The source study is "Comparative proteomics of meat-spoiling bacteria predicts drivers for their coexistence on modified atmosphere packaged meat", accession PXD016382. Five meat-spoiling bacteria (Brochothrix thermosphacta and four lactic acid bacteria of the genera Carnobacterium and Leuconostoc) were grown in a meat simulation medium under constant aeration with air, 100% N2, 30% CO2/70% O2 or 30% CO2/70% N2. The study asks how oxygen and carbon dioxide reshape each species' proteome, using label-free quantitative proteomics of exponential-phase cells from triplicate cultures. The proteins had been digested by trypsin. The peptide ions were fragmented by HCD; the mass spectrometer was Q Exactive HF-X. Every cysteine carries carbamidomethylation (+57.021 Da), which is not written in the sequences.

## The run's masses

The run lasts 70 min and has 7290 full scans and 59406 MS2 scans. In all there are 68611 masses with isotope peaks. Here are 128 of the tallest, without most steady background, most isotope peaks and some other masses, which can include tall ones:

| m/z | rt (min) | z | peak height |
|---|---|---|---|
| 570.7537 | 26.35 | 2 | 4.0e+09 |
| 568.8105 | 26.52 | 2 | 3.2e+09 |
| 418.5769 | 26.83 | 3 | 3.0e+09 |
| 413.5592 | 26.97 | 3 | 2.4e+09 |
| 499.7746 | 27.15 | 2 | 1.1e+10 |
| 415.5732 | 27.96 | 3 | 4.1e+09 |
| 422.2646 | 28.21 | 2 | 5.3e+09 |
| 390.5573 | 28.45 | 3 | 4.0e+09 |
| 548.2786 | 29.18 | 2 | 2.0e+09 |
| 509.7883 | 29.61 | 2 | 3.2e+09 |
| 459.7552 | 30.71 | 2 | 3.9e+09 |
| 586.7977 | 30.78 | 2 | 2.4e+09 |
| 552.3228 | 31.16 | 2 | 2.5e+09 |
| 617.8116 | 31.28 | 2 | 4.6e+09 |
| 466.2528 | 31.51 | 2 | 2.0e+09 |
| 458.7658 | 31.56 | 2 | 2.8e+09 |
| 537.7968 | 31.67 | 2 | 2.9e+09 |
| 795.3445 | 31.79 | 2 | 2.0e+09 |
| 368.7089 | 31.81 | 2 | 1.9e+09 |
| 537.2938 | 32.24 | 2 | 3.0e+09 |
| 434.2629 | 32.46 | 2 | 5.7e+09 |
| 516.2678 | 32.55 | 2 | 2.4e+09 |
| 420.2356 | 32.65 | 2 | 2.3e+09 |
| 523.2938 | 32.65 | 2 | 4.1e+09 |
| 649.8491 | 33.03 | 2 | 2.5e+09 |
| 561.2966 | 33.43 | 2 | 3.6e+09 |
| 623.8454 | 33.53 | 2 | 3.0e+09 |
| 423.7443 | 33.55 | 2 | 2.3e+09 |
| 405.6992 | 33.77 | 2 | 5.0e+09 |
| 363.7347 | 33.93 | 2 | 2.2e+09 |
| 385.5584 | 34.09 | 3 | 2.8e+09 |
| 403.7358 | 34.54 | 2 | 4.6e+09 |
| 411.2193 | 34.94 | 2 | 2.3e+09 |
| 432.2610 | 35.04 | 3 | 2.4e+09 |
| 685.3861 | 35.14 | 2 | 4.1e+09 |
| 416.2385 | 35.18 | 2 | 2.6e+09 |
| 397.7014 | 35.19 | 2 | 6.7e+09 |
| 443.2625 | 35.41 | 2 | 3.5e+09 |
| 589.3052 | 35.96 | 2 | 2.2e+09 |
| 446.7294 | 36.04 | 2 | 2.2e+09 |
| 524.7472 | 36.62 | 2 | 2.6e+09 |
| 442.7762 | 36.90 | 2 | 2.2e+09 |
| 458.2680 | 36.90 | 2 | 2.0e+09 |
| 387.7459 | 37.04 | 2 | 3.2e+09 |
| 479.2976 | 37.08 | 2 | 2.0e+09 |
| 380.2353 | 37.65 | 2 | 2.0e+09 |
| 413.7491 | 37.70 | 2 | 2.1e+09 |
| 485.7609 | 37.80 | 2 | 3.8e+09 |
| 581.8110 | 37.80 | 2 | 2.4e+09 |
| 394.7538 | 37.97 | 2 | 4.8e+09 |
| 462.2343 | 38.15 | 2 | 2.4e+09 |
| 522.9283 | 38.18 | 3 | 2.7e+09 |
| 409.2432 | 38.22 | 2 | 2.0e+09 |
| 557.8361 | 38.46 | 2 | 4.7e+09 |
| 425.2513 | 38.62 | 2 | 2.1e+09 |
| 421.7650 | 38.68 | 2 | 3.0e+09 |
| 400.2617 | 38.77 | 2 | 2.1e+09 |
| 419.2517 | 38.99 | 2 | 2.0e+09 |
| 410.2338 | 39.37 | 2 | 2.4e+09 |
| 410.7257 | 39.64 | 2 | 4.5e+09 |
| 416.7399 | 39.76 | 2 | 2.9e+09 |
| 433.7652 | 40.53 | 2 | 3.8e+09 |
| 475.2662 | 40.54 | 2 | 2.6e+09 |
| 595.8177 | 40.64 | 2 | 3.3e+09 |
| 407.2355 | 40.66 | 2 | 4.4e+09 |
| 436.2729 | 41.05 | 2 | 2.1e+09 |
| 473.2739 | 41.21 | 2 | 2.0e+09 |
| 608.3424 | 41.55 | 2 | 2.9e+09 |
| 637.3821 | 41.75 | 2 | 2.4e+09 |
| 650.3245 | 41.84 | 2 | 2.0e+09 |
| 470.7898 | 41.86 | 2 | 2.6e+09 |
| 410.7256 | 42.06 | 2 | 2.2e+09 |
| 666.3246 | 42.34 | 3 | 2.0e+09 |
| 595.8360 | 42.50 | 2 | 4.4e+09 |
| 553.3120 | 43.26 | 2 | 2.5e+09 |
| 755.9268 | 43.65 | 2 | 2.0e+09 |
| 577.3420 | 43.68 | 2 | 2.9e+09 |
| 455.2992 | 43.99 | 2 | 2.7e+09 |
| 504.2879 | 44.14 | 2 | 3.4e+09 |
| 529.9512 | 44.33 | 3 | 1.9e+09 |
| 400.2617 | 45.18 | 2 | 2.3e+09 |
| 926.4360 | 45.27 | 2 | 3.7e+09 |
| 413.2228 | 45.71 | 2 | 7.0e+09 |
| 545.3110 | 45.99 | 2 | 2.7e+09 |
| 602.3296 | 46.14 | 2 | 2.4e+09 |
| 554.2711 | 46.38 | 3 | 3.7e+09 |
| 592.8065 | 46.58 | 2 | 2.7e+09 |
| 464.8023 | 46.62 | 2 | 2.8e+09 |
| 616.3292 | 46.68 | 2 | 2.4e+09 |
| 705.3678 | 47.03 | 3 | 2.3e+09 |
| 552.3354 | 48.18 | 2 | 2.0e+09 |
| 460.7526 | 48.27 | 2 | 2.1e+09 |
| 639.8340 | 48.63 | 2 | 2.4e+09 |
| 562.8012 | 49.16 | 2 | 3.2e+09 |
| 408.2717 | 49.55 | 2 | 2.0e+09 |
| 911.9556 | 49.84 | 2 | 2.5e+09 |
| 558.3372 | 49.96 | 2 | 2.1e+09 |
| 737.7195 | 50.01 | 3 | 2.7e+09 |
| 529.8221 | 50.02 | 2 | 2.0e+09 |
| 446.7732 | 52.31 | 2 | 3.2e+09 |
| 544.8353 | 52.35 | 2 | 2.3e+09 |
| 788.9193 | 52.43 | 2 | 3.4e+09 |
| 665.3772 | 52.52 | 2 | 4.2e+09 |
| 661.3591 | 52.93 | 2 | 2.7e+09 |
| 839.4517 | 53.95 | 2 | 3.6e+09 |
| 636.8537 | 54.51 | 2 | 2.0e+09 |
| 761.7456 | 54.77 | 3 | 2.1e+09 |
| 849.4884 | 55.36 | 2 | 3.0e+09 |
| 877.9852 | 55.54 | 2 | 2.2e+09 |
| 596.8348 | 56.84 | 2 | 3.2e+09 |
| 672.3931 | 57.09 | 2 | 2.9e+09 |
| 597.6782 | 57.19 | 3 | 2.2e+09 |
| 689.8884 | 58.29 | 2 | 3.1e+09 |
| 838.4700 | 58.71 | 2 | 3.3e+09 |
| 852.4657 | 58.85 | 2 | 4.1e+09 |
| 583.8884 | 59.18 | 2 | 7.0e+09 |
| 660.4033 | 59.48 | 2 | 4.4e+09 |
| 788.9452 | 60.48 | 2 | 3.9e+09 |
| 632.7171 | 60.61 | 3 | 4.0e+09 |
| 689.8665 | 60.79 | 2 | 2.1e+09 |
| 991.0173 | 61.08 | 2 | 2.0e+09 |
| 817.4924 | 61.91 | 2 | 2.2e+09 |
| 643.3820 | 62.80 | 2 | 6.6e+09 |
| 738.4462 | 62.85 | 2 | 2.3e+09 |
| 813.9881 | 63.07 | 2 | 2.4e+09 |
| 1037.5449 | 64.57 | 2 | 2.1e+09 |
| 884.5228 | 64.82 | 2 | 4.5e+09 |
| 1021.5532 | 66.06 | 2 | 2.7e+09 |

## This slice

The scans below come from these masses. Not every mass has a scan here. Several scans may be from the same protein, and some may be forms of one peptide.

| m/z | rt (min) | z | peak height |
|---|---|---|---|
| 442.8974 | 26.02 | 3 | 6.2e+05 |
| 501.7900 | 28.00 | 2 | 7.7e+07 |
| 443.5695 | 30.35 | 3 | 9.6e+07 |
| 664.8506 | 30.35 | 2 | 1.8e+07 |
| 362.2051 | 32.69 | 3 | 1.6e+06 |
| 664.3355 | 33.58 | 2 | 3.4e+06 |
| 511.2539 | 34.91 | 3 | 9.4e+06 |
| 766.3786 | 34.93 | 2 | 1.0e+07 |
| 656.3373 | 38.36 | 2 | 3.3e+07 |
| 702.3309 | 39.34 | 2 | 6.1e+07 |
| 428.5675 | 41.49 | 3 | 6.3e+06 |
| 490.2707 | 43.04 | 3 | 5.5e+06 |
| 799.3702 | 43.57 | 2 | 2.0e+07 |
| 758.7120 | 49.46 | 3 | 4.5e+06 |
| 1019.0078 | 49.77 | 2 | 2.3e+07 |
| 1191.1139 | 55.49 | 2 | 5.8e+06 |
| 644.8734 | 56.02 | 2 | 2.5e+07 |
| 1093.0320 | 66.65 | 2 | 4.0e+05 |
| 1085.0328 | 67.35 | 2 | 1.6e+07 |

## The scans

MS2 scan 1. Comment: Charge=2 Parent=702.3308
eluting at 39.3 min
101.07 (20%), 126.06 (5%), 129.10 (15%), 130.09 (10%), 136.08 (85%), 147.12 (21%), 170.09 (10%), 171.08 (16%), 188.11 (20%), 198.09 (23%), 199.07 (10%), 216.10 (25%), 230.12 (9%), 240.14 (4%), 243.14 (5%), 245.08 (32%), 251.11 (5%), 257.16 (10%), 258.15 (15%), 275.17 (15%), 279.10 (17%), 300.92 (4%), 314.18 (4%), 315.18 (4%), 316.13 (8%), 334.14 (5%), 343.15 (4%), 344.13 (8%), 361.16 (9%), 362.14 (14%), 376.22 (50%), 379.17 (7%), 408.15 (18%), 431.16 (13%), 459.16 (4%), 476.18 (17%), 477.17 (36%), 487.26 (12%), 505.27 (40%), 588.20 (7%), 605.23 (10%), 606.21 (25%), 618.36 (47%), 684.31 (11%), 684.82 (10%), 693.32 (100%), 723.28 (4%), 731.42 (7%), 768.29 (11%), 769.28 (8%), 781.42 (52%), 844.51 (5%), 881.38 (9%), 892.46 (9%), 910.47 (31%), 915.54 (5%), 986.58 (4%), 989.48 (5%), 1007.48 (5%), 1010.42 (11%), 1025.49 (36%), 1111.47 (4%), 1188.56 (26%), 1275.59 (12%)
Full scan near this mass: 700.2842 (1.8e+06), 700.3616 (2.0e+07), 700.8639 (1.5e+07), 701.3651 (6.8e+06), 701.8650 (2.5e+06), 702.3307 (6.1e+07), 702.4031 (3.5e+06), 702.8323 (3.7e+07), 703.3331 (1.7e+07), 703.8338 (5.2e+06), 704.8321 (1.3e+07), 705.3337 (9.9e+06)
Rank 1: QSYDEYLETQK (confident, 99%)
Source protein: ABC transporter ATP-binding protein (ykpA, A0A1D2KY73)
Ions assigned:
101.07 (20%) a1, 126.06 (5%) ?, 129.10 (15%) y1-18, 130.09 (10%) y1-17, 136.08 (85%) Imm-Y, 147.12 (21%) y1, 170.09 (10%) ?, 171.08 (16%) ?, 188.11 (20%) a2, 198.09 (23%) b2-18, 199.07 (10%) b2-17, 216.10 (25%) b2, 230.12 (9%) internal TQ, 240.14 (4%) ?, 243.14 (5%) internal LE, 245.08 (32%) internal DE, 251.11 (5%) internal SY, 257.16 (10%) y2-18, 258.15 (15%) y2-17, 275.17 (15%) y2, 279.10 (17%) internal YD, 300.92 (4%) ?, 314.18 (4%) ?, 315.18 (4%) ?, 316.13 (8%) ?, 334.14 (5%) ?, 343.15 (4%) ?, 344.13 (8%) ?, 361.16 (9%) b3-18, 362.14 (14%) b3-17, 376.22 (50%) y3, 379.17 (7%) b3, 408.15 (18%) internal YDE, 431.16 (13%) ?, 459.16 (4%) ?, 476.18 (17%) b4-18, 477.17 (36%) b4-17, 487.26 (12%) y4-18, 505.27 (40%) y4, 588.20 (7%) ?, 605.23 (10%) b5-18, 606.21 (25%) b5-17, 618.36 (47%) y5, 684.31 (11%) ?, 684.82 (10%) ?, 693.32 (100%) prec-18(2+), 723.28 (4%) ?, 731.42 (7%) ?, 768.29 (11%) b6-18, 769.28 (8%) b6-17, 781.42 (52%) y6, 844.51 (5%) ?, 881.38 (9%) b7-18, 892.46 (9%) y7-18, 910.47 (31%) y7, 915.54 (5%) ?, 986.58 (4%) ?, 989.48 (5%) ?, 1007.48 (5%) y8-18, 1010.42 (11%) b8-18, 1025.49 (36%) y8, 1111.47 (4%) b9-18, 1188.56 (26%) y9, 1275.59 (12%) y10
Probable second peptide in the scan: GTGTTAAISGLQAAGK/2 at m/z 702.39, with y8 731.42, y9 844.51, y10 915.54, y11 986.58

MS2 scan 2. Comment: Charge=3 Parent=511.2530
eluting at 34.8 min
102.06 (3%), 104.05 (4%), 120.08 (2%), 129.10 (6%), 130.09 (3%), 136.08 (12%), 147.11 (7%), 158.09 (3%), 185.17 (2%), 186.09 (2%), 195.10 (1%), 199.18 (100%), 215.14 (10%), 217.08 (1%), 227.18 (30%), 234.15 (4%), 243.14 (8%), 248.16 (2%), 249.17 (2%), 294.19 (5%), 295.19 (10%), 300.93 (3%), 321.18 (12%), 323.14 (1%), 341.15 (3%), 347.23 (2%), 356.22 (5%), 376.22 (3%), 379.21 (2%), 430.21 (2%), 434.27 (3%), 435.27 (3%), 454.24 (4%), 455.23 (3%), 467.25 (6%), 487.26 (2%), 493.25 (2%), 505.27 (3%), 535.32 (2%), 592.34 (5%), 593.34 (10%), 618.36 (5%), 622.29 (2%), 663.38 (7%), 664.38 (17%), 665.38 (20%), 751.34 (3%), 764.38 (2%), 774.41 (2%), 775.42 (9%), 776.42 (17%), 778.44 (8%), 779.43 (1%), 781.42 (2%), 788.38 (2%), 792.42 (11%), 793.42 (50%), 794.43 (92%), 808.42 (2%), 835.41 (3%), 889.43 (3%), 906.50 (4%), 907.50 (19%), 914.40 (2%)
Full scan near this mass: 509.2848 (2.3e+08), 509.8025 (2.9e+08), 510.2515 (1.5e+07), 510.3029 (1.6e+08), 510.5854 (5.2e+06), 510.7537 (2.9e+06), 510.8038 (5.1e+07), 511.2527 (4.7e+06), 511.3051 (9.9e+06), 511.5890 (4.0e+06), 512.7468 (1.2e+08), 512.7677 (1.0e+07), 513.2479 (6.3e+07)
Compared with scan 1, the neutral mass is about 128.09 Da heavier. The peaks in common include that scan's y1, y3, y4, y5 and y6.
Rank 1: KQSYDEYLETQK (probable, 90%)
Source protein: ABC transporter ATP-binding protein (ykpA, A0A1D2KY73)
Ions assigned:
102.06 (3%) Imm-E, 104.05 (4%) ?, 120.08 (2%) b2-18(2+), 129.10 (6%) y1-18, 130.09 (3%) y1-17, 136.08 (12%) Imm-Y, 147.11 (7%) y1, 158.09 (3%) ?, 185.17 (2%) ?, 186.09 (2%) ?, 195.10 (1%) ?, 199.18 (100%) ?, 215.14 (10%) ?, 217.08 (1%) ?, 227.18 (30%) ?, 234.15 (4%) ?, 243.14 (8%) ?, 248.16 (2%) ?, 249.17 (2%) ?, 294.19 (5%) ?, 295.19 (10%) ?, 300.93 (3%) ?, 321.18 (12%) ?, 323.14 (1%) ?, 341.15 (3%) ?, 347.23 (2%) ?, 356.22 (5%) ?, 376.22 (3%) y3, 379.21 (2%) ?, 430.21 (2%) ?, 434.27 (3%) ?, 435.27 (3%) ?, 454.24 (4%) ?, 455.23 (3%) ?, 467.25 (6%) ?, 487.26 (2%) y4-18, 493.25 (2%) ?, 505.27 (3%) y4, 535.32 (2%) ?, 592.34 (5%) ?, 593.34 (10%) ?, 618.36 (5%) y5, 622.29 (2%) b5, 663.38 (7%) ?, 664.38 (17%) ?, 665.38 (20%) ?, 751.34 (3%) b6, 764.38 (2%) ?, 774.41 (2%) ?, 775.42 (9%) ?, 776.42 (17%) ?, 778.44 (8%) ?, 779.43 (1%) ?, 781.42 (2%) y6, 788.38 (2%) ?, 792.42 (11%) ?, 793.42 (50%) ?, 794.43 (92%) ?, 808.42 (2%) ?, 835.41 (3%) ?, 889.43 (3%) ?, 906.50 (4%) ?, 907.50 (19%) ?, 914.40 (2%) b7
Probable second peptide in the scan: LIEAGTISSK/2 at m/z 509.80, with b2 227.18, y2 234.15, y3 321.18, b3 356.22, y4 434.27, y5 535.32, y6 592.34, y7 663.38, y8 792.42

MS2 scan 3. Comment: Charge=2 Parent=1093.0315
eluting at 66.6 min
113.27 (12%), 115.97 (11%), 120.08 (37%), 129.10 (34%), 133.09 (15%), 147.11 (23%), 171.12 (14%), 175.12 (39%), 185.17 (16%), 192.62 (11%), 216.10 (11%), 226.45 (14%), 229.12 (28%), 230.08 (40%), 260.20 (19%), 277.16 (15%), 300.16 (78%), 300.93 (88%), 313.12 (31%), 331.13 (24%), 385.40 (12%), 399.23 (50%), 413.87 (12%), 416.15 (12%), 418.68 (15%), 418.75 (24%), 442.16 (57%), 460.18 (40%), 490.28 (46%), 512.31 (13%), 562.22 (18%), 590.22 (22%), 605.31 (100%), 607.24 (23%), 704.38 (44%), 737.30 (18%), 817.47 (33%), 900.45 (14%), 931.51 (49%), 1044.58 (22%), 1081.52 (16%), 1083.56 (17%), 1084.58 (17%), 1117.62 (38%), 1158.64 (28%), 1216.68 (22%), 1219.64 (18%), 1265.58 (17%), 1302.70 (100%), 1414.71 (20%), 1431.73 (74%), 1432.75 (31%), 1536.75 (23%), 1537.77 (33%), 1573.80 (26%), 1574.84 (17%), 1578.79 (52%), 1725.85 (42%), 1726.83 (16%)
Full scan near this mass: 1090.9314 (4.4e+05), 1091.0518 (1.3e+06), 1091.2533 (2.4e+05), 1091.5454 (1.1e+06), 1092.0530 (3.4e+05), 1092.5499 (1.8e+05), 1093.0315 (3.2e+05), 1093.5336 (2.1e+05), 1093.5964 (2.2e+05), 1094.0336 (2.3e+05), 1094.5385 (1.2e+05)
Rank 1: DNTEFFEGSNLNLVDW(ox)LR (likely, 75%)
Source protein: ABC transporter ATP-binding protein (ykpA, A0A1D2KY73), if the peptide is right
Ions assigned:
113.27 (12%) ?, 115.97 (11%) ?, 120.08 (37%) Imm-F, 129.10 (34%) ?, 133.09 (15%) ?, 147.11 (23%) ?, 171.12 (14%) ?, 175.12 (39%) y1, 185.17 (16%) ?, 192.62 (11%) ?, 216.10 (11%) internal NT, 226.45 (14%) ?, 229.12 (28%) ?, 230.08 (40%) b2, 260.20 (19%) ?, 277.16 (15%) ?, 300.16 (78%) ?, 300.93 (88%) ?, 313.12 (31%) b3-18, 331.13 (24%) b3, 385.40 (12%) ?, 399.23 (50%) ?, 413.87 (12%) ?, 416.15 (12%) ?, 418.68 (15%) ?, 418.75 (24%) ?, 442.16 (57%) b4-18, 460.18 (40%) b4, 490.28 (46%) y3, 512.31 (13%) ?, 562.22 (18%) ?, 590.22 (22%) b5-17, 605.31 (100%) y4, 607.24 (23%) b5, 704.38 (44%) y5, 737.30 (18%) ?, 817.47 (33%) y6, 900.45 (14%) ?, 931.51 (49%) y7, 1044.58 (22%) y8, 1081.52 (16%) ?, 1083.56 (17%) ?, 1084.58 (17%) ?, 1117.62 (38%) ?, 1158.64 (28%) y9, 1216.68 (22%) ?, 1219.64 (18%) ?, 1265.58 (17%) ?, 1302.70 (100%) y11, 1414.71 (20%) y12-17, 1431.73 (74%) y12, 1432.75 (31%) ?, 1536.75 (23%) ?, 1537.77 (33%) ?, 1573.80 (26%) ?, 1574.84 (17%) ?, 1578.79 (52%) y13, 1725.85 (42%) ?, 1726.83 (16%) ?

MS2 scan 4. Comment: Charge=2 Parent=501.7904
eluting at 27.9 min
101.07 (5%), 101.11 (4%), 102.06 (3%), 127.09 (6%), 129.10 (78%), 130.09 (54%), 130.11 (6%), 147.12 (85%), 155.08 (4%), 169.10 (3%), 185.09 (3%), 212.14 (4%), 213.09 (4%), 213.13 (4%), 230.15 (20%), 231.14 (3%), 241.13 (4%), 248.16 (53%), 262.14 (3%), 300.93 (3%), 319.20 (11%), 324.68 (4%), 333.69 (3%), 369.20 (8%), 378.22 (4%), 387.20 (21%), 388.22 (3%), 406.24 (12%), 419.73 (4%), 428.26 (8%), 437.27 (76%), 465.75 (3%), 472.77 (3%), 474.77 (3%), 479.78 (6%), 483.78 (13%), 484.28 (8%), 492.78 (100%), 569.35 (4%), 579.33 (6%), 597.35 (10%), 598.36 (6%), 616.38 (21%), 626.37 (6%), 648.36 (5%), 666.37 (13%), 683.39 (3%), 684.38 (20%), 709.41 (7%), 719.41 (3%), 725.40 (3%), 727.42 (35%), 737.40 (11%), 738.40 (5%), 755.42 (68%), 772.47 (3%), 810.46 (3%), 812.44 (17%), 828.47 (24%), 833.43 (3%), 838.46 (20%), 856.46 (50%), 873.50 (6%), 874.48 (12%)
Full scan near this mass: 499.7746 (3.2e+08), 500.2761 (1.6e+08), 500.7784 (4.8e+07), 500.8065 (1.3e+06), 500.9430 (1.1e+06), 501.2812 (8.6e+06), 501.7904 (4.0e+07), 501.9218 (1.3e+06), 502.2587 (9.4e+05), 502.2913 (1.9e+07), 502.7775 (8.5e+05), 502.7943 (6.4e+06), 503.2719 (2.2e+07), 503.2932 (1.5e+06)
Rank 1: unassigned

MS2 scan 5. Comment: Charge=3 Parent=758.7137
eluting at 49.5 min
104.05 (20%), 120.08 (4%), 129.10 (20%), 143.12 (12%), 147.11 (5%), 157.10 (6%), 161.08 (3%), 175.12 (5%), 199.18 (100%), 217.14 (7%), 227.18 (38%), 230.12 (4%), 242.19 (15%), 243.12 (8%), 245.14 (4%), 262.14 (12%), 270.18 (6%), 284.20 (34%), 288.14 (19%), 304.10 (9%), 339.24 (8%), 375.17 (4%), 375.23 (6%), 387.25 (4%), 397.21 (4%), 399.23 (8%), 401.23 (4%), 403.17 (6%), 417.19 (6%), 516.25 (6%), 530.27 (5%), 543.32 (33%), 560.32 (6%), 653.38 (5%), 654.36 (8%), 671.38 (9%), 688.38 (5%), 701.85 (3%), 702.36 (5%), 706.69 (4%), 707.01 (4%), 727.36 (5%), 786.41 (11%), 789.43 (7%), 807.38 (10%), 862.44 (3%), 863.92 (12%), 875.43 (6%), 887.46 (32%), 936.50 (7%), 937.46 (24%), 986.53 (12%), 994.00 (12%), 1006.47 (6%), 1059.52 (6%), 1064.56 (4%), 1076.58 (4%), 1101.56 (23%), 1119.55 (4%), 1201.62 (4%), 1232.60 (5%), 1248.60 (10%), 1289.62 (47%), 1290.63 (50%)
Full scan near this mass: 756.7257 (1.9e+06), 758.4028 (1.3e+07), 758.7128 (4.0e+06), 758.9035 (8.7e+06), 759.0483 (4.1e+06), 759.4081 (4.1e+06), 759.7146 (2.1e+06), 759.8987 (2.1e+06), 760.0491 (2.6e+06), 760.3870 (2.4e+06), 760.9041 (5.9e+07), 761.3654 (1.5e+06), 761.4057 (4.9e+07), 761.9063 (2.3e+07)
Rank 1: GVMLFICHDHQFTQSLANR (confident, 99%)
Source protein: ABC transporter ATP-binding protein (ykpA, A0A1D2KY73)
Ions assigned:
104.05 (20%) Imm-M, 120.08 (4%) Imm-F, 129.10 (20%) a2, 143.12 (12%) ?, 147.11 (5%) ?, 157.10 (6%) b2, 161.08 (3%) ?, 175.12 (5%) y1, 199.18 (100%) ?, 217.14 (7%) ?, 227.18 (38%) ?, 230.12 (4%) ?, 242.19 (15%) ?, 243.12 (8%) ?, 245.14 (4%) ?, 262.14 (12%) ?, 270.18 (6%) ?, 284.20 (34%) ?, 288.14 (19%) b3, 304.10 (9%) ?, 339.24 (8%) ?, 375.17 (4%) ?, 375.23 (6%) ?, 387.25 (4%) ?, 397.21 (4%) ?, 399.23 (8%) ?, 401.23 (4%) b4, 403.17 (6%) ?, 417.19 (6%) ?, 516.25 (6%) ?, 530.27 (5%) ?, 543.32 (33%) ?, 560.32 (6%) y5, 653.38 (5%) ?, 654.36 (8%) ?, 671.38 (9%) ?, 688.38 (5%) y6, 701.85 (3%) ?, 702.36 (5%) ?, 706.69 (4%) ?, 707.01 (4%) ?, 727.36 (5%) y12(2+), 786.41 (11%) ?, 789.43 (7%) y7, 807.38 (10%) y13(2+), 862.44 (3%) ?, 863.92 (12%) y14(2+), 875.43 (6%) ?, 887.46 (32%) ?, 936.50 (7%) y8, 937.46 (24%) y15(2+), 986.53 (12%) ?, 994.00 (12%) y16(2+), 1006.47 (6%) ?, 1059.52 (6%) y17(2+), 1064.56 (4%) y9, 1076.58 (4%) ?, 1101.56 (23%) ?, 1119.55 (4%) ?, 1201.62 (4%) y10, 1232.60 (5%) ?, 1248.60 (10%) ?, 1289.62 (47%) ?, 1290.63 (50%) ?
Probable second peptide in the scan: IIGMDVTDQPALDK/2 at m/z 758.40, with y1 147.11, b2 227.18, y2 262.14, b3 284.20, y3 375.23, b5 530.27, y5 543.32, y6 671.38, y7 786.41, y8 887.46, y9 986.53, y10 1101.56, y11 1232.60, y12 1289.62

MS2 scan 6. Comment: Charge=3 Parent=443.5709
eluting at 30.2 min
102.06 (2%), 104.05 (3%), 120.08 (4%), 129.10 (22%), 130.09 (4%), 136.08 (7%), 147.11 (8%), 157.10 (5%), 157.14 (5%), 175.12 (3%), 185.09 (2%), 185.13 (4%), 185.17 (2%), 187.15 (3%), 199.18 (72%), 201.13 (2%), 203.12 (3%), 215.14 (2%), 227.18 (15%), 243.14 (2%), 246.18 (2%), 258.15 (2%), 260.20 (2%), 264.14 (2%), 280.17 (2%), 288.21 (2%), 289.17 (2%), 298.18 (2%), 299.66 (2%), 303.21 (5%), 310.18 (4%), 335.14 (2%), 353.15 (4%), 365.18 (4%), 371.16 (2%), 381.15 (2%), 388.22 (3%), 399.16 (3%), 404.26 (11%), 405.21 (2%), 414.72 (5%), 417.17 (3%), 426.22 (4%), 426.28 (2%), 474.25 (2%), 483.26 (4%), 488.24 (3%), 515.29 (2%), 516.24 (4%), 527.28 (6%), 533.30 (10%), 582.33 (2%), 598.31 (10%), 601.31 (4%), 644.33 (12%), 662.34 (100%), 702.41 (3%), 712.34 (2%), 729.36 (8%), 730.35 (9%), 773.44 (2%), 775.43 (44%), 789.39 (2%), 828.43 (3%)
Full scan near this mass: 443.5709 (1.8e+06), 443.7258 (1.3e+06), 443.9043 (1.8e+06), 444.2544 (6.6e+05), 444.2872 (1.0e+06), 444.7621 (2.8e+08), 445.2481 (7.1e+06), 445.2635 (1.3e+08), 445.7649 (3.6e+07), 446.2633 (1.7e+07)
Rank 1: QGTTIVMATHNR (probable, 90%)
Source protein: Cell division ATP-binding protein FtsE (ftsE, A0A1D2LB10)
Ions assigned:
102.06 (2%) ?, 104.05 (3%) Imm-M, 120.08 (4%) ?, 129.10 (22%) ?, 130.09 (4%) ?, 136.08 (7%) ?, 147.11 (8%) ?, 157.10 (5%) ?, 157.14 (5%) ?, 175.12 (3%) y1, 185.09 (2%) ?, 185.13 (4%) ?, 185.17 (2%) ?, 187.15 (3%) ?, 199.18 (72%) ?, 201.13 (2%) ?, 203.12 (3%) ?, 215.14 (2%) ?, 227.18 (15%) ?, 243.14 (2%) ?, 246.18 (2%) ?, 258.15 (2%) ?, 260.20 (2%) ?, 264.14 (2%) y4(2+), 280.17 (2%) ?, 288.21 (2%) ?, 289.17 (2%) y2, 298.18 (2%) ?, 299.66 (2%) y5(2+), 303.21 (5%) ?, 310.18 (4%) ?, 335.14 (2%) ?, 353.15 (4%) ?, 365.18 (4%) y6(2+), 371.16 (2%) b4-17, 381.15 (2%) ?, 388.22 (3%) ?, 399.16 (3%) ?, 404.26 (11%) ?, 405.21 (2%) ?, 414.72 (5%) y7(2+), 417.17 (3%) ?, 426.22 (4%) y3, 426.28 (2%) ?, 474.25 (2%) ?, 483.26 (4%) b5-18, 488.24 (3%) ?, 515.29 (2%) ?, 516.24 (4%) ?, 527.28 (6%) y4, 533.30 (10%) ?, 582.33 (2%) b6-18, 598.31 (10%) y5, 601.31 (4%) ?, 644.33 (12%) ?, 662.34 (100%) ?, 702.41 (3%) ?, 712.34 (2%) ?, 729.36 (8%) y6, 730.35 (9%) ?, 773.44 (2%) ?, 775.43 (44%) ?, 789.39 (2%) ?, 828.43 (3%) y7

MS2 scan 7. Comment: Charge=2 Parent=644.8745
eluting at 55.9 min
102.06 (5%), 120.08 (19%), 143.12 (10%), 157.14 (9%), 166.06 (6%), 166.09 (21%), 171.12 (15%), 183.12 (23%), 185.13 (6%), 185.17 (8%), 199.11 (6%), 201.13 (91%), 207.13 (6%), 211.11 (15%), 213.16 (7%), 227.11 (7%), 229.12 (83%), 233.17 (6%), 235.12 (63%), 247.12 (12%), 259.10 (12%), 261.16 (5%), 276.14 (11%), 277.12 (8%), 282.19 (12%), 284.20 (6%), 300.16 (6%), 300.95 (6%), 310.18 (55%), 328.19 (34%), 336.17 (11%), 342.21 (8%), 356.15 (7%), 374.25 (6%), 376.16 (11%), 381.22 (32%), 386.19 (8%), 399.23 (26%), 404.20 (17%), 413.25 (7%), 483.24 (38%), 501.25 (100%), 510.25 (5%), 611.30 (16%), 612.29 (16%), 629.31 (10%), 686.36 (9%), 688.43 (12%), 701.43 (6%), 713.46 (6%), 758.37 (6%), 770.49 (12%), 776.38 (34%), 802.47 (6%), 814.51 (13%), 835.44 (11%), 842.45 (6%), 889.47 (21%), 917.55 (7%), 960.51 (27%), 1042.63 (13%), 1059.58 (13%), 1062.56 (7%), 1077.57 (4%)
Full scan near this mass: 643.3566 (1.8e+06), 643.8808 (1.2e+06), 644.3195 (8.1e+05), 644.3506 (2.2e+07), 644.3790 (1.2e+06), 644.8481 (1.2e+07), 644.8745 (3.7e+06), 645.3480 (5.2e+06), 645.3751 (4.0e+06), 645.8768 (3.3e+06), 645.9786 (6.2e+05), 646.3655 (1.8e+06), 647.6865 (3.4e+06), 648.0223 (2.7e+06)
Rank 1: VM(ox)EVLDLVNLK (probable, 90%)
Source protein: Cell division ATP-binding protein FtsE (ftsE, A0A1D2LB10)
Ions assigned:
102.06 (5%) Imm-E, 120.08 (19%) ?, 143.12 (10%) ?, 157.14 (9%) ?, 166.06 (6%) ?, 166.09 (21%) ?, 171.12 (15%) ?, 183.12 (23%) b2-64, 185.13 (6%) ?, 185.17 (8%) ?, 199.11 (6%) ?, 201.13 (91%) ?, 207.13 (6%) ?, 211.11 (15%) ?, 213.16 (7%) ?, 227.11 (7%) ?, 229.12 (83%) ?, 233.17 (6%) ?, 235.12 (63%) ?, 247.12 (12%) b2, 259.10 (12%) ?, 261.16 (5%) ?, 276.14 (11%) ?, 277.12 (8%) ?, 282.19 (12%) ?, 284.20 (6%) ?, 300.16 (6%) ?, 300.95 (6%) ?, 310.18 (55%) ?, 328.19 (34%) ?, 336.17 (11%) ?, 342.21 (8%) y6-18(2+), 356.15 (7%) ?, 374.25 (6%) y3, 376.16 (11%) b3, 381.22 (32%) ?, 386.19 (8%) ?, 399.23 (26%) ?, 404.20 (17%) ?, 413.25 (7%) ?, 483.24 (38%) ?, 501.25 (100%) ?, 510.25 (5%) ?, 611.30 (16%) ?, 612.29 (16%) ?, 629.31 (10%) ?, 686.36 (9%) ?, 688.43 (12%) ?, 701.43 (6%) y6, 713.46 (6%) ?, 758.37 (6%) ?, 770.49 (12%) ?, 776.38 (34%) ?, 802.47 (6%) ?, 814.51 (13%) y7, 835.44 (11%) ?, 842.45 (6%) ?, 889.47 (21%) ?, 917.55 (7%) ?, 960.51 (27%) ?, 1042.63 (13%) y9, 1059.58 (13%) ?, 1062.56 (7%) ?, 1077.57 (4%) ?

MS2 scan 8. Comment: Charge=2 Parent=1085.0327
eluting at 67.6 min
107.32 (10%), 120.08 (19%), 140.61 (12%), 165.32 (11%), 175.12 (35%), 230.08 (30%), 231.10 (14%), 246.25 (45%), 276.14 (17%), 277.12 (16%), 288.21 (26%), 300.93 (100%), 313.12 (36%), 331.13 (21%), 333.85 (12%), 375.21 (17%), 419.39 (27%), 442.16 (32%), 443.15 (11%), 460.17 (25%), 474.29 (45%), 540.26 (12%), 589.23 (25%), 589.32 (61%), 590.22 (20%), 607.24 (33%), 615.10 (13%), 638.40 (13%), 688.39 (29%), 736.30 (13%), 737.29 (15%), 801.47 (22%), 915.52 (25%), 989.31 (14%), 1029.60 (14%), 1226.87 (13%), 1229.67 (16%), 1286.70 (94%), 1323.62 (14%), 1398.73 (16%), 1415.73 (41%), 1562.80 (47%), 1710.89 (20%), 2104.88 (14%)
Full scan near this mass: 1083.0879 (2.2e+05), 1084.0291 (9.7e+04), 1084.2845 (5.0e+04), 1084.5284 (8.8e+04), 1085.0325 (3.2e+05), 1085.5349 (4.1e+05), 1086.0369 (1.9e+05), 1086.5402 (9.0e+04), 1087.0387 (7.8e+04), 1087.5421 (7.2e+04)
Rank 1: DNTEFFEGSNLNLVDWLR (confident, 99%)
Source protein: ABC transporter ATP-binding protein (ykpA, A0A1D2KY73)
Ions assigned:
107.32 (10%) ?, 120.08 (19%) Imm-F, 140.61 (12%) ?, 165.32 (11%) ?, 175.12 (35%) y1, 230.08 (30%) b2, 231.10 (14%) internal TE, 246.25 (45%) ?, 276.14 (17%) ?, 277.12 (16%) internal EF, 288.21 (26%) y2, 300.93 (100%) ?, 313.12 (36%) b3-18, 331.13 (21%) b3, 333.85 (12%) ?, 375.21 (17%) ?, 419.39 (27%) ?, 442.16 (32%) b4-18, 443.15 (11%) b4-17, 460.17 (25%) b4, 474.29 (45%) y3, 540.26 (12%) ?, 589.23 (25%) b5-18, 589.32 (61%) y4, 590.22 (20%) b5-17, 607.24 (33%) b5, 615.10 (13%) ?, 638.40 (13%) ?, 688.39 (29%) y5, 736.30 (13%) b6-18, 737.29 (15%) b6-17, 801.47 (22%) y6, 915.52 (25%) y7, 989.31 (14%) ?, 1029.60 (14%) ?, 1226.87 (13%) ?, 1229.67 (16%) y10, 1286.70 (94%) y11, 1323.62 (14%) ?, 1398.73 (16%) y12-17, 1415.73 (41%) y12, 1562.80 (47%) y13, 1710.89 (20%) ?, 2104.88 (14%) ?

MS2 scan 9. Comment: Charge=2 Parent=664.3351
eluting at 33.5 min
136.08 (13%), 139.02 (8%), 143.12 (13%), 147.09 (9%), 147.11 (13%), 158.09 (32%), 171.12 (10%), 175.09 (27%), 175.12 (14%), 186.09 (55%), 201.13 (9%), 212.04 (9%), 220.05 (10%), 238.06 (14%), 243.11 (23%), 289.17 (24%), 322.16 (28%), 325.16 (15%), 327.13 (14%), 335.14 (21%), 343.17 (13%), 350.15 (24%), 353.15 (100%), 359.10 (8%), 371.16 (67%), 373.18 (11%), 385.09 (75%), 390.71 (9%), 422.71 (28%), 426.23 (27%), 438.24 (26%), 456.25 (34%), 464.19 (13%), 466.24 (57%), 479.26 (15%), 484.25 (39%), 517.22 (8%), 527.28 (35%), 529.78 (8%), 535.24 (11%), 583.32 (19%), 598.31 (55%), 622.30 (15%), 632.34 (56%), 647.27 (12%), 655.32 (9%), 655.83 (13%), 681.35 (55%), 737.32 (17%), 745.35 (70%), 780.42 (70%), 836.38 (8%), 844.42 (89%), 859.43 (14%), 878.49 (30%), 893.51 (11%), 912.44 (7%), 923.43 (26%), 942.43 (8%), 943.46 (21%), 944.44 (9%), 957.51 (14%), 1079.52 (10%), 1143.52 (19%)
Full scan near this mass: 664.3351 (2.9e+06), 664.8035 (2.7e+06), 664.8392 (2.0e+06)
Compared with scan 6, this peptide measures about 1.04 Da lighter. Shared peaks include that scan's y1, y2, y3, y4 and y5.
Rank 1: (pyro)-QGTTIVM(ox)ATHNR (confident, 99%)
Source protein: Cell division ATP-binding protein FtsE (ftsE, A0A1D2LB10)
Ions assigned:
136.08 (13%) ?, 139.02 (8%) ?, 143.12 (13%) ?, 147.09 (9%) ?, 147.11 (13%) ?, 158.09 (32%) y1-17, 171.12 (10%) ?, 175.09 (27%) ?, 175.12 (14%) y1, 186.09 (55%) ?, 201.13 (9%) ?, 212.04 (9%) ?, 220.05 (10%) ?, 238.06 (14%) ?, 243.11 (23%) ?, 289.17 (24%) y2, 322.16 (28%) ?, 325.16 (15%) ?, 327.13 (14%) ?, 335.14 (21%) ?, 343.17 (13%) a4, 350.15 (24%) ?, 353.15 (100%) b4-18, 359.10 (8%) ?, 371.16 (67%) b4, 373.18 (11%) y6(2+), 385.09 (75%) ?, 390.71 (9%) ?, 422.71 (28%) y7(2+), 426.23 (27%) y3, 438.24 (26%) ?, 456.25 (34%) a5, 464.19 (13%) ?, 466.24 (57%) b5-18, 479.26 (15%) y8(2+), 484.25 (39%) b5, 517.22 (8%) ?, 527.28 (35%) y4, 529.78 (8%) y9(2+), 535.24 (11%) ?, 583.32 (19%) b6, 598.31 (55%) y5, 622.30 (15%) ?, 632.34 (56%) prec-64(2+), 647.27 (12%) ?, 655.32 (9%) prec-18(2+), 655.83 (13%) prec-17(2+), 681.35 (55%) y6-64, 737.32 (17%) ?, 745.35 (70%) y6, 780.42 (70%) y7-64, 836.38 (8%) ?, 844.42 (89%) y7, 859.43 (14%) ?, 878.49 (30%) ?, 893.51 (11%) y8-64, 912.44 (7%) ?, 923.43 (26%) ?, 942.43 (8%) ?, 943.46 (21%) ?, 944.44 (9%) ?, 957.51 (14%) y8, 1079.52 (10%) ?, 1143.52 (19%) ?

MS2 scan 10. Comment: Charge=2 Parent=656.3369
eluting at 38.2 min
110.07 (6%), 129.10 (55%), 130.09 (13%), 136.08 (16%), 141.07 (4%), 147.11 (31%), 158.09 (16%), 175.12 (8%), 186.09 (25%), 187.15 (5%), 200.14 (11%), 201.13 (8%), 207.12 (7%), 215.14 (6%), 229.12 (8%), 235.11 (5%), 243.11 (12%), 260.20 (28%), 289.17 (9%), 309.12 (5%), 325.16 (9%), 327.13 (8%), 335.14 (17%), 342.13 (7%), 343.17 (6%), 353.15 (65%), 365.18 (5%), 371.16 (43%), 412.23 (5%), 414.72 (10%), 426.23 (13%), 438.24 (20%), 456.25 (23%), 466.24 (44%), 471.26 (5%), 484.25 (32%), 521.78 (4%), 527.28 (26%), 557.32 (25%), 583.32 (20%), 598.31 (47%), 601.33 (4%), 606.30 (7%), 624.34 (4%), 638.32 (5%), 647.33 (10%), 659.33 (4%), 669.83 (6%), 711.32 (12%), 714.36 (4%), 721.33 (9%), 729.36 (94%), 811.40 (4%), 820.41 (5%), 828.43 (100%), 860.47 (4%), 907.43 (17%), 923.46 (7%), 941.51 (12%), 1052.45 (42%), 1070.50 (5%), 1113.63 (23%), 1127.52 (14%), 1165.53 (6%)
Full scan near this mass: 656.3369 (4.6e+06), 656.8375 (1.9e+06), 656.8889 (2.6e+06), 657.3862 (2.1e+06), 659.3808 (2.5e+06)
Compared with scan 9, the neutral mass is about 16.00 Da lighter. The peaks in common include scan 9's b4, b5, b6, y1, y2, y3, y4 and y5. Shifted by that mass, divided by the ion's charge: scan 9's y6 to 729.36, y6(2+) to 365.18, y7 to 828.43, y7(2+) to 414.72, y8 to 941.51.
Rank 1: (pyro)-QGTTIVMATHNR (confident, 99%)
Source protein: Cell division ATP-binding protein FtsE (ftsE, A0A1D2LB10)
Ions assigned:
110.07 (6%) Imm-H, 129.10 (55%) ?, 130.09 (13%) ?, 136.08 (16%) ?, 141.07 (4%) a2, 147.11 (31%) ?, 158.09 (16%) y1-17, 175.12 (8%) y1, 186.09 (25%) ?, 187.15 (5%) internal TI-28, 200.14 (11%) ?, 201.13 (8%) ?, 207.12 (7%) ?, 215.14 (6%) internal TI, 229.12 (8%) ?, 235.11 (5%) ?, 243.11 (12%) ?, 260.20 (28%) ?, 289.17 (9%) y2, 309.12 (5%) ?, 325.16 (9%) ?, 327.13 (8%) ?, 335.14 (17%) ?, 342.13 (7%) ?, 343.17 (6%) a4, 353.15 (65%) b4-18, 365.18 (5%) y6(2+), 371.16 (43%) b4, 412.23 (5%) ?, 414.72 (10%) y7(2+), 426.23 (13%) y3, 438.24 (20%) ?, 456.25 (23%) a5, 466.24 (44%) b5-18, 471.26 (5%) y8(2+), 484.25 (32%) b5, 521.78 (4%) y9(2+), 527.28 (26%) y4, 557.32 (25%) ?, 583.32 (20%) b6, 598.31 (47%) y5, 601.33 (4%) ?, 606.30 (7%) ?, 624.34 (4%) ?, 638.32 (5%) ?, 647.33 (10%) prec-18(2+), 659.33 (4%) ?, 669.83 (6%) ?, 711.32 (12%) ?, 714.36 (4%) b7, 721.33 (9%) ?, 729.36 (94%) y6, 811.40 (4%) y7-17, 820.41 (5%) ?, 828.43 (100%) y7, 860.47 (4%) ?, 907.43 (17%) ?, 923.46 (7%) ?, 941.51 (12%) y8, 1052.45 (42%) ?, 1070.50 (5%) ?, 1113.63 (23%) ?, 1127.52 (14%) ?, 1165.53 (6%) ?
Probable second peptide in the scan: NAGYSVDGAMAEK/2 at m/z 656.80, with y1 147.11, b2 186.09, b3 243.11, y6 606.30, y7 721.33, y9 907.43, y10 1070.50, y11 1127.52

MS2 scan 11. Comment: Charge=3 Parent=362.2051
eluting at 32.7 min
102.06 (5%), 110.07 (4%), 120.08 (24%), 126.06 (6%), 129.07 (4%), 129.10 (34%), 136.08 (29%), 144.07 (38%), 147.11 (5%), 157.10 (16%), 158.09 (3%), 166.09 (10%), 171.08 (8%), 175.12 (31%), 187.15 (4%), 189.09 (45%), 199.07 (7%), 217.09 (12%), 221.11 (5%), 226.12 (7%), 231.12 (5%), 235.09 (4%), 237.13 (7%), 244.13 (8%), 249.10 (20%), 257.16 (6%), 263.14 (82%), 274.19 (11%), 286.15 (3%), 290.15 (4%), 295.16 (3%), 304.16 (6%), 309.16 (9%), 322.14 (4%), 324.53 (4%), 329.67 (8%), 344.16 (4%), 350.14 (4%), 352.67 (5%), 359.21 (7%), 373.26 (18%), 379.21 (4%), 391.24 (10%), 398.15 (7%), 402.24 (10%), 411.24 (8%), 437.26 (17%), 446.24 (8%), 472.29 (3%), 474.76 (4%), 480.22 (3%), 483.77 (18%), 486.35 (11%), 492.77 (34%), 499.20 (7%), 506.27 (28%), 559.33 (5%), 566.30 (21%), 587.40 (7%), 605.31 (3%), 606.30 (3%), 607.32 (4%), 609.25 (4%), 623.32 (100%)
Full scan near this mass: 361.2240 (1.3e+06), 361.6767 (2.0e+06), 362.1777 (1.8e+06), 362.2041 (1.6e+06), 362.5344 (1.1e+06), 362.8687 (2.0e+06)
Rank 1: no peptide assigned

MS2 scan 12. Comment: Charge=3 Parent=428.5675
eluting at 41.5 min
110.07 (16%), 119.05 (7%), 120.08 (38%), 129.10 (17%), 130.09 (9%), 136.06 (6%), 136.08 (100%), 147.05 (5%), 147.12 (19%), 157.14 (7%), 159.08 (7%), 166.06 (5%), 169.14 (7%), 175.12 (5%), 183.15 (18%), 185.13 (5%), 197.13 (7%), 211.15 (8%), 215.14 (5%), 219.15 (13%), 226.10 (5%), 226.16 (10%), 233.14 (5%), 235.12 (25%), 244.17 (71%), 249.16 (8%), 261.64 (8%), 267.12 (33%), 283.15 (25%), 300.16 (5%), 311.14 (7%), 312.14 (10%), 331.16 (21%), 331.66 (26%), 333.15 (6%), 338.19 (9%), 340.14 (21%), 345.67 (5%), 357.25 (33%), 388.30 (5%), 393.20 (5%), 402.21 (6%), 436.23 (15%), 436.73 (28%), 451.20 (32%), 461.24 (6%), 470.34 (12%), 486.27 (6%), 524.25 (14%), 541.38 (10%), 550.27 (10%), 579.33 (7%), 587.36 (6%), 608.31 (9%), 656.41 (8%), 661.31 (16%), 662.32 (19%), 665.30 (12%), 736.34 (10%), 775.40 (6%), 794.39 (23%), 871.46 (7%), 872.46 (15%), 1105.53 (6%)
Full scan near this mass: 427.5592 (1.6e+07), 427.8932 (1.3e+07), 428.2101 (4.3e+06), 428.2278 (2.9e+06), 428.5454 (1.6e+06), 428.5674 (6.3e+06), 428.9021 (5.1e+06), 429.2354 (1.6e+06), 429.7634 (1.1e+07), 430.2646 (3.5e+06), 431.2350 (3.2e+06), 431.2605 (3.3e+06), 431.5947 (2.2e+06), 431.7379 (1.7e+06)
Rank 1: no peptide assigned

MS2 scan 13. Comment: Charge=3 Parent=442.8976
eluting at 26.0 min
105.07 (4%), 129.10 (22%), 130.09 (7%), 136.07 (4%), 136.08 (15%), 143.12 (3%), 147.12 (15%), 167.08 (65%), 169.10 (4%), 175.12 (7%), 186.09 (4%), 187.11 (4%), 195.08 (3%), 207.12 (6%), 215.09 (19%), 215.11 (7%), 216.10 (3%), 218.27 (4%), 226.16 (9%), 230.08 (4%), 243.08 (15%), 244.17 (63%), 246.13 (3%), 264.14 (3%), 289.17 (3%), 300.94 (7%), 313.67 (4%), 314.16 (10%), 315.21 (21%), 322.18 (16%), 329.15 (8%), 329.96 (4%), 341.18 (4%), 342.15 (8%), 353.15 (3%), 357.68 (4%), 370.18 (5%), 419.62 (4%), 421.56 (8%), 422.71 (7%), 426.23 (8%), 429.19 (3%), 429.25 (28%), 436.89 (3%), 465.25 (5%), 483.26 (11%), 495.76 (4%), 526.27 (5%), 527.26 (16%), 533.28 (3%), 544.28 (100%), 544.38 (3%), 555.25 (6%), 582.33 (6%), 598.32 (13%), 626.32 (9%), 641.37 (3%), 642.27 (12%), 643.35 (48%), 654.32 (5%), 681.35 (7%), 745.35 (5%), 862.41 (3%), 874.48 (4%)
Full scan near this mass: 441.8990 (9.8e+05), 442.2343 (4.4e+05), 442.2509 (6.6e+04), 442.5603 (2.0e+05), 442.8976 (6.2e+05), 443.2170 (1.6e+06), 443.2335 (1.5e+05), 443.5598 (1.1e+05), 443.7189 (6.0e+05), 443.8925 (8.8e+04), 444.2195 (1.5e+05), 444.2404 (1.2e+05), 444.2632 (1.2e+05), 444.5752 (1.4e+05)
Rank 1: QGT(-h2o)TIVM(ox)ATHNR (unlikely, 20%) / QGTT(-h2o)IVM(ox)ATHNR (unlikely, 20%)
The fragments leave the site open.
Source protein: Cell division ATP-binding protein FtsE (ftsE, A0A1D2LB10), if the peptide is right
Ions assigned (best match):
105.07 (4%) ?, 129.10 (22%) ?, 130.09 (7%) ?, 136.07 (4%) ?, 136.08 (15%) ?, 143.12 (3%) ?, 147.12 (15%) ?, 167.08 (65%) ?, 169.10 (4%) ?, 175.12 (7%) y1, 186.09 (4%) b2, 187.11 (4%) ?, 195.08 (3%) ?, 207.12 (6%) ?, 215.09 (19%) ?, 215.11 (7%) ?, 216.10 (3%) ?, 218.27 (4%) ?, 226.16 (9%) ?, 230.08 (4%) ?, 243.08 (15%) ?, 244.17 (63%) ?, 246.13 (3%) ?, 264.14 (3%) y4(2+), 289.17 (3%) y2, 300.94 (7%) ?, 313.67 (4%) ?, 314.16 (10%) ?, 315.21 (21%) ?, 322.18 (16%) ?, 329.15 (8%) ?, 329.96 (4%) ?, 341.18 (4%) ?, 342.15 (8%) ?, 353.15 (3%) b4-17, 357.68 (4%) ?, 370.18 (5%) b4, 419.62 (4%) ?, 421.56 (8%) prec-64(3+), 422.71 (7%) y7(2+), 426.23 (8%) y3, 429.19 (3%) ?, 429.25 (28%) ?, 436.89 (3%) prec-18(3+), 465.25 (5%) b5-18, 483.26 (11%) b5, 495.76 (4%) ?, 526.27 (5%) ?, 527.26 (16%) ?, 533.28 (3%) ?, 544.28 (100%) ?, 544.38 (3%) ?, 555.25 (6%) ?, 582.33 (6%) b6, 598.32 (13%) y5, 626.32 (9%) ?, 641.37 (3%) ?, 642.27 (12%) ?, 643.35 (48%) ?, 654.32 (5%) ?, 681.35 (7%) y6-64, 745.35 (5%) y6, 862.41 (3%) ?, 874.48 (4%) ?

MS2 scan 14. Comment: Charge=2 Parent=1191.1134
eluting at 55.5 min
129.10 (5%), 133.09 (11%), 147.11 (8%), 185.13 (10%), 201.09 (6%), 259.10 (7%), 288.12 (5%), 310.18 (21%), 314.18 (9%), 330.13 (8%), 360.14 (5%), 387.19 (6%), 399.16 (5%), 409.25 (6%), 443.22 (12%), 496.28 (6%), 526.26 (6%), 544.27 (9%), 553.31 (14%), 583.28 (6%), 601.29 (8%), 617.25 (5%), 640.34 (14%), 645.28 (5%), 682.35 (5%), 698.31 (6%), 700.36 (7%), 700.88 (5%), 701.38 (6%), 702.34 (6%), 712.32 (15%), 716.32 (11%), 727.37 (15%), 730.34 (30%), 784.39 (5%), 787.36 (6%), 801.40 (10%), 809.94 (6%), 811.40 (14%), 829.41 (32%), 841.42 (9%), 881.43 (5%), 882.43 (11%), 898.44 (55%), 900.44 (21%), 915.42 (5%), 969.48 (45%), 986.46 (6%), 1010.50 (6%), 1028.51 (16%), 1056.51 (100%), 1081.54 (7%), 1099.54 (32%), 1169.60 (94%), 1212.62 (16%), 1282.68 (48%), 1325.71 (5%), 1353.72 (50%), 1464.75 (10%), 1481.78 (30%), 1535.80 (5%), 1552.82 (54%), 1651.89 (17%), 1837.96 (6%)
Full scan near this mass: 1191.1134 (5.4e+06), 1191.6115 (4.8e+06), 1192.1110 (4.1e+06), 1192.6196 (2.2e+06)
Rank 1: LAEETGEVAQAILSAGNSSGSVYK (confident, 99%)
Source protein: Uncharacterized protein (BTBSAS_50128, A0A1D2KK11)
Ions assigned:
129.10 (5%) y1-18, 133.09 (11%) ?, 147.11 (8%) y1, 185.13 (10%) b2, 201.09 (6%) internal AE, 259.10 (7%) internal EE, 288.12 (5%) internal ETG, 310.18 (21%) y2, 314.18 (9%) b3, 330.13 (8%) internal AEE, 360.14 (5%) internal EET, 387.19 (6%) internal TGEV, 399.16 (5%) ?, 409.25 (6%) y3, 443.22 (12%) b4, 496.28 (6%) y4, 526.26 (6%) b5-18, 544.27 (9%) b5, 553.31 (14%) y5, 583.28 (6%) b6-18, 601.29 (8%) b6, 617.25 (5%) ?, 640.34 (14%) y6, 645.28 (5%) ?, 682.35 (5%) ?, 698.31 (6%) ?, 700.36 (7%) ?, 700.88 (5%) ?, 701.38 (6%) ?, 702.34 (6%) a7, 712.32 (15%) b7-18, 716.32 (11%) ?, 727.37 (15%) y7, 730.34 (30%) b7, 784.39 (5%) ?, 787.36 (6%) ?, 801.40 (10%) ?, 809.94 (6%) ?, 811.40 (14%) b8-18, 829.41 (32%) b8, 841.42 (9%) y8, 881.43 (5%) ?, 882.43 (11%) b9-18, 898.44 (55%) y9, 900.44 (21%) b9, 915.42 (5%) ?, 969.48 (45%) y10, 986.46 (6%) ?, 1010.50 (6%) b10-18, 1028.51 (16%) b10, 1056.51 (100%) y11, 1081.54 (7%) b11-18, 1099.54 (32%) b11, 1169.60 (94%) y12, 1212.62 (16%) b12, 1282.68 (48%) y13, 1325.71 (5%) b13, 1353.72 (50%) y14, 1464.75 (10%) y15-17, 1481.78 (30%) y15, 1535.80 (5%) y16-17, 1552.82 (54%) y16, 1651.89 (17%) y17, 1837.96 (6%) y19

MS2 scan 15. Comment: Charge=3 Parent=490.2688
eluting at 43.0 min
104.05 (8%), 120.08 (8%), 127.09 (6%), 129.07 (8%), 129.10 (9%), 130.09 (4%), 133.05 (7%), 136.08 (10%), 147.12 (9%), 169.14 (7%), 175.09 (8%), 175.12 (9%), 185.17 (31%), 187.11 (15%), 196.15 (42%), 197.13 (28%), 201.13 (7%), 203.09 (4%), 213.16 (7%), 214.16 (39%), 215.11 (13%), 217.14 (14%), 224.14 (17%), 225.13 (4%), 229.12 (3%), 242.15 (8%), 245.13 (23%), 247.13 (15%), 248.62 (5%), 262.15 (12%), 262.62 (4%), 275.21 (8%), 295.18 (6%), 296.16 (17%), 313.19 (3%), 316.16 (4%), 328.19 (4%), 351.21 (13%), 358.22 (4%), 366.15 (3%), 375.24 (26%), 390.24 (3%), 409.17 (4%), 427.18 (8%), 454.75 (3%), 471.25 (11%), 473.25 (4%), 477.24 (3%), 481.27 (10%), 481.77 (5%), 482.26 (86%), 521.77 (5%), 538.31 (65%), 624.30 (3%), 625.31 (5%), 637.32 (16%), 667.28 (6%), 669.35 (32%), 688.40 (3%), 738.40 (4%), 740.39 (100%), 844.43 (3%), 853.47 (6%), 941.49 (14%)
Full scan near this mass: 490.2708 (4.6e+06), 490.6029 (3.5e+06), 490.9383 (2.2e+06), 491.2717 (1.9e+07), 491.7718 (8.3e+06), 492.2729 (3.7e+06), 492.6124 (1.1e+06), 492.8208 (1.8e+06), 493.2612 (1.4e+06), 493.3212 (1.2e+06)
Rank 1: VIDVTPGSFYN(deam)KK (probable, 95%)
Source protein: ABC transporter ATP-binding protein (ykpA, A0A1D2KY73)
Ions assigned:
104.05 (8%) ?, 120.08 (8%) Imm-F, 127.09 (6%) ?, 129.07 (8%) ?, 129.10 (9%) y1-18, 130.09 (4%) y1-17, 133.05 (7%) ?, 136.08 (10%) Imm-Y, 147.12 (9%) y1, 169.14 (7%) ?, 175.09 (8%) ?, 175.12 (9%) ?, 185.17 (31%) a2, 187.11 (15%) y3-17(2+), 196.15 (42%) ?, 197.13 (28%) ?, 201.13 (7%) ?, 203.09 (4%) ?, 213.16 (7%) b2, 214.16 (39%) ?, 215.11 (13%) ?, 217.14 (14%) ?, 224.14 (17%) ?, 225.13 (4%) ?, 229.12 (3%) ?, 242.15 (8%) ?, 245.13 (23%) ?, 247.13 (15%) ?, 248.62 (5%) ?, 262.15 (12%) ?, 262.62 (4%) ?, 275.21 (8%) y2, 295.18 (6%) ?, 296.16 (17%) ?, 313.19 (3%) ?, 316.16 (4%) ?, 328.19 (4%) b3, 351.21 (13%) ?, 358.22 (4%) ?, 366.15 (3%) ?, 375.24 (26%) ?, 390.24 (3%) y3, 409.17 (4%) ?, 427.18 (8%) ?, 454.75 (3%) ?, 471.25 (11%) y8(2+), 473.25 (4%) ?, 477.24 (3%) ?, 481.27 (10%) ?, 481.77 (5%) ?, 482.26 (86%) ?, 521.77 (5%) y9(2+), 538.31 (65%) ?, 624.30 (3%) ?, 625.31 (5%) ?, 637.32 (16%) ?, 667.28 (6%) ?, 669.35 (32%) ?, 688.40 (3%) ?, 738.40 (4%) ?, 740.39 (100%) ?, 844.43 (3%) y7, 853.47 (6%) ?, 941.49 (14%) y8

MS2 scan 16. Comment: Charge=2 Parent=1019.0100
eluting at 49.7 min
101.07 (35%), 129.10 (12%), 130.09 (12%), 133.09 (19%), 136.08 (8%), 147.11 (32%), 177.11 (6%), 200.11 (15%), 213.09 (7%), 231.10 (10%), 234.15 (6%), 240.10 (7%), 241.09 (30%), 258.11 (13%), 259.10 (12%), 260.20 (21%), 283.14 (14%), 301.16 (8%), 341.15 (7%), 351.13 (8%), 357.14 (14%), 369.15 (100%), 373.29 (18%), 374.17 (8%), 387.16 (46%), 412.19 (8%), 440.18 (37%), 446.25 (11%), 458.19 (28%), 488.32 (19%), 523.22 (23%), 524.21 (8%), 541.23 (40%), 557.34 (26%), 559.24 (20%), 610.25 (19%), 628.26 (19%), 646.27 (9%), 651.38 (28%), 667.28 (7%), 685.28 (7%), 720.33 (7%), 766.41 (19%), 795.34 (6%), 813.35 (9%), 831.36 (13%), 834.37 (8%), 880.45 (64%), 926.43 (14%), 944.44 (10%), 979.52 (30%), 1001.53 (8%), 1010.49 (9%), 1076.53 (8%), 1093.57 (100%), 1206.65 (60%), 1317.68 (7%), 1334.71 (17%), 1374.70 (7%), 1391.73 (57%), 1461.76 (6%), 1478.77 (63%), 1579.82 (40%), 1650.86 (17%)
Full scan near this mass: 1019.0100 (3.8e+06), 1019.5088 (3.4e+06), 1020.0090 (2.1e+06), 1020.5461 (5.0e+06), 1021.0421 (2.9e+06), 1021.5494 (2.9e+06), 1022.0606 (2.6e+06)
Rank 1: EEQATSGQINVNDYDLIK (confident, 99%)
Source protein: Cell division ATP-binding protein FtsE (ftsE, A0A1D2LB10)
Ions assigned:
101.07 (35%) Imm-Q, 129.10 (12%) y1-18, 130.09 (12%) y1-17, 133.09 (19%) ?, 136.08 (8%) Imm-Y, 147.11 (32%) y1, 177.11 (6%) ?, 200.11 (15%) internal QA, 213.09 (7%) ?, 231.10 (10%) a2, 234.15 (6%) ?, 240.10 (7%) internal EQ-18, 241.09 (30%) b2-18, 258.11 (13%) internal EQ, 259.10 (12%) b2, 260.20 (21%) y2, 283.14 (14%) internal QAT-18, 301.16 (8%) internal QAT, 341.15 (7%) ?, 351.13 (8%) ?, 357.14 (14%) ?, 369.15 (100%) b3-18, 373.29 (18%) y3, 374.17 (8%) internal TSGQ, 387.16 (46%) b3, 412.19 (8%) ?, 440.18 (37%) b4-18, 446.25 (11%) ?, 458.19 (28%) b4, 488.32 (19%) y4, 523.22 (23%) ?, 524.21 (8%) ?, 541.23 (40%) b5-18, 557.34 (26%) ?, 559.24 (20%) b5, 610.25 (19%) ?, 628.26 (19%) b6-18, 646.27 (9%) b6, 651.38 (28%) y5, 667.28 (7%) ?, 685.28 (7%) b7-18, 720.33 (7%) ?, 766.41 (19%) y6, 795.34 (6%) ?, 813.35 (9%) b8-18, 831.36 (13%) b8, 834.37 (8%) ?, 880.45 (64%) y7, 926.43 (14%) b9-18, 944.44 (10%) b9, 979.52 (30%) y8, 1001.53 (8%) ?, 1010.49 (9%) prec-17(2+), 1076.53 (8%) y9-17, 1093.57 (100%) y9, 1206.65 (60%) y10, 1317.68 (7%) y11-17, 1334.71 (17%) y11, 1374.70 (7%) y12-17, 1391.73 (57%) y12, 1461.76 (6%) ?, 1478.77 (63%) y13, 1579.82 (40%) y14, 1650.86 (17%) y15

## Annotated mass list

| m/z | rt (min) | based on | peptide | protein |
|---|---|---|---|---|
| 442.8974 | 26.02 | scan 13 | QGT(-h2o)TIVM(ox)ATHNR (only a guess) | ftsE, if the peptide is right |
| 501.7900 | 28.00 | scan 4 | unassigned | - |
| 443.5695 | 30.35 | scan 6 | QGTTIVMATHNR | ftsE |
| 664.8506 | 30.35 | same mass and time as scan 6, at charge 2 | QGTTIVMATHNR | ftsE |
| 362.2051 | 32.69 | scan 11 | unassigned | - |
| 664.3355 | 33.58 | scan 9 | (pyro)-QGTTIVM(ox)ATHNR | ftsE |
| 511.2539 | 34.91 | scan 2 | KQSYDEYLETQK | ykpA |
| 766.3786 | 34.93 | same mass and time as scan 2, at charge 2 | KQSYDEYLETQK | ykpA |
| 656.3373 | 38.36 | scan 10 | (pyro)-QGTTIVMATHNR | ftsE |
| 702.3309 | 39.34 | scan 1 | QSYDEYLETQK | ykpA |
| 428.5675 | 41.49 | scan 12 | unassigned | - |
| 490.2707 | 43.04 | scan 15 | VIDVTPGSFYN(deam)KK | ykpA |
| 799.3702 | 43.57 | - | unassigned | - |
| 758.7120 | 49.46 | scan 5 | GVMLFICHDHQFTQSLANR | ykpA |
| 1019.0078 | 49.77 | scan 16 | EEQATSGQINVNDYDLIK | ftsE |
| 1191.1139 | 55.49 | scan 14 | LAEETGEVAQAILSAGNSSGSVYK | Uncharacterized protein (A0A1D2KK11) |
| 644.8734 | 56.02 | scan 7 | VM(ox)EVLDLVNLK | ftsE |
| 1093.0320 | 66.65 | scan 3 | DNTEFFEGSNLNLVDW(ox)LR (uncertain) | ykpA, if the peptide is right |
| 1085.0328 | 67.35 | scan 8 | DNTEFFEGSNLNLVDWLR | ykpA |

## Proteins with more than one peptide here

- Scans 1, 2, 5, 8 and 15: 5 peptides of ABC transporter ATP-binding protein (ykpA, A0A1D2KY73). These scans cover residues 390-407 and 487-529 of its 529 residues. Scan 3 may belong here too.
- Scans 6, 7, 9, 10 and 16: 3 peptides of Cell division ATP-binding protein FtsE (ftsE, A0A1D2LB10). These scans cover residues 51-68, 118-128 and 186-197 of its 228 residues. Scan 13 may belong here too.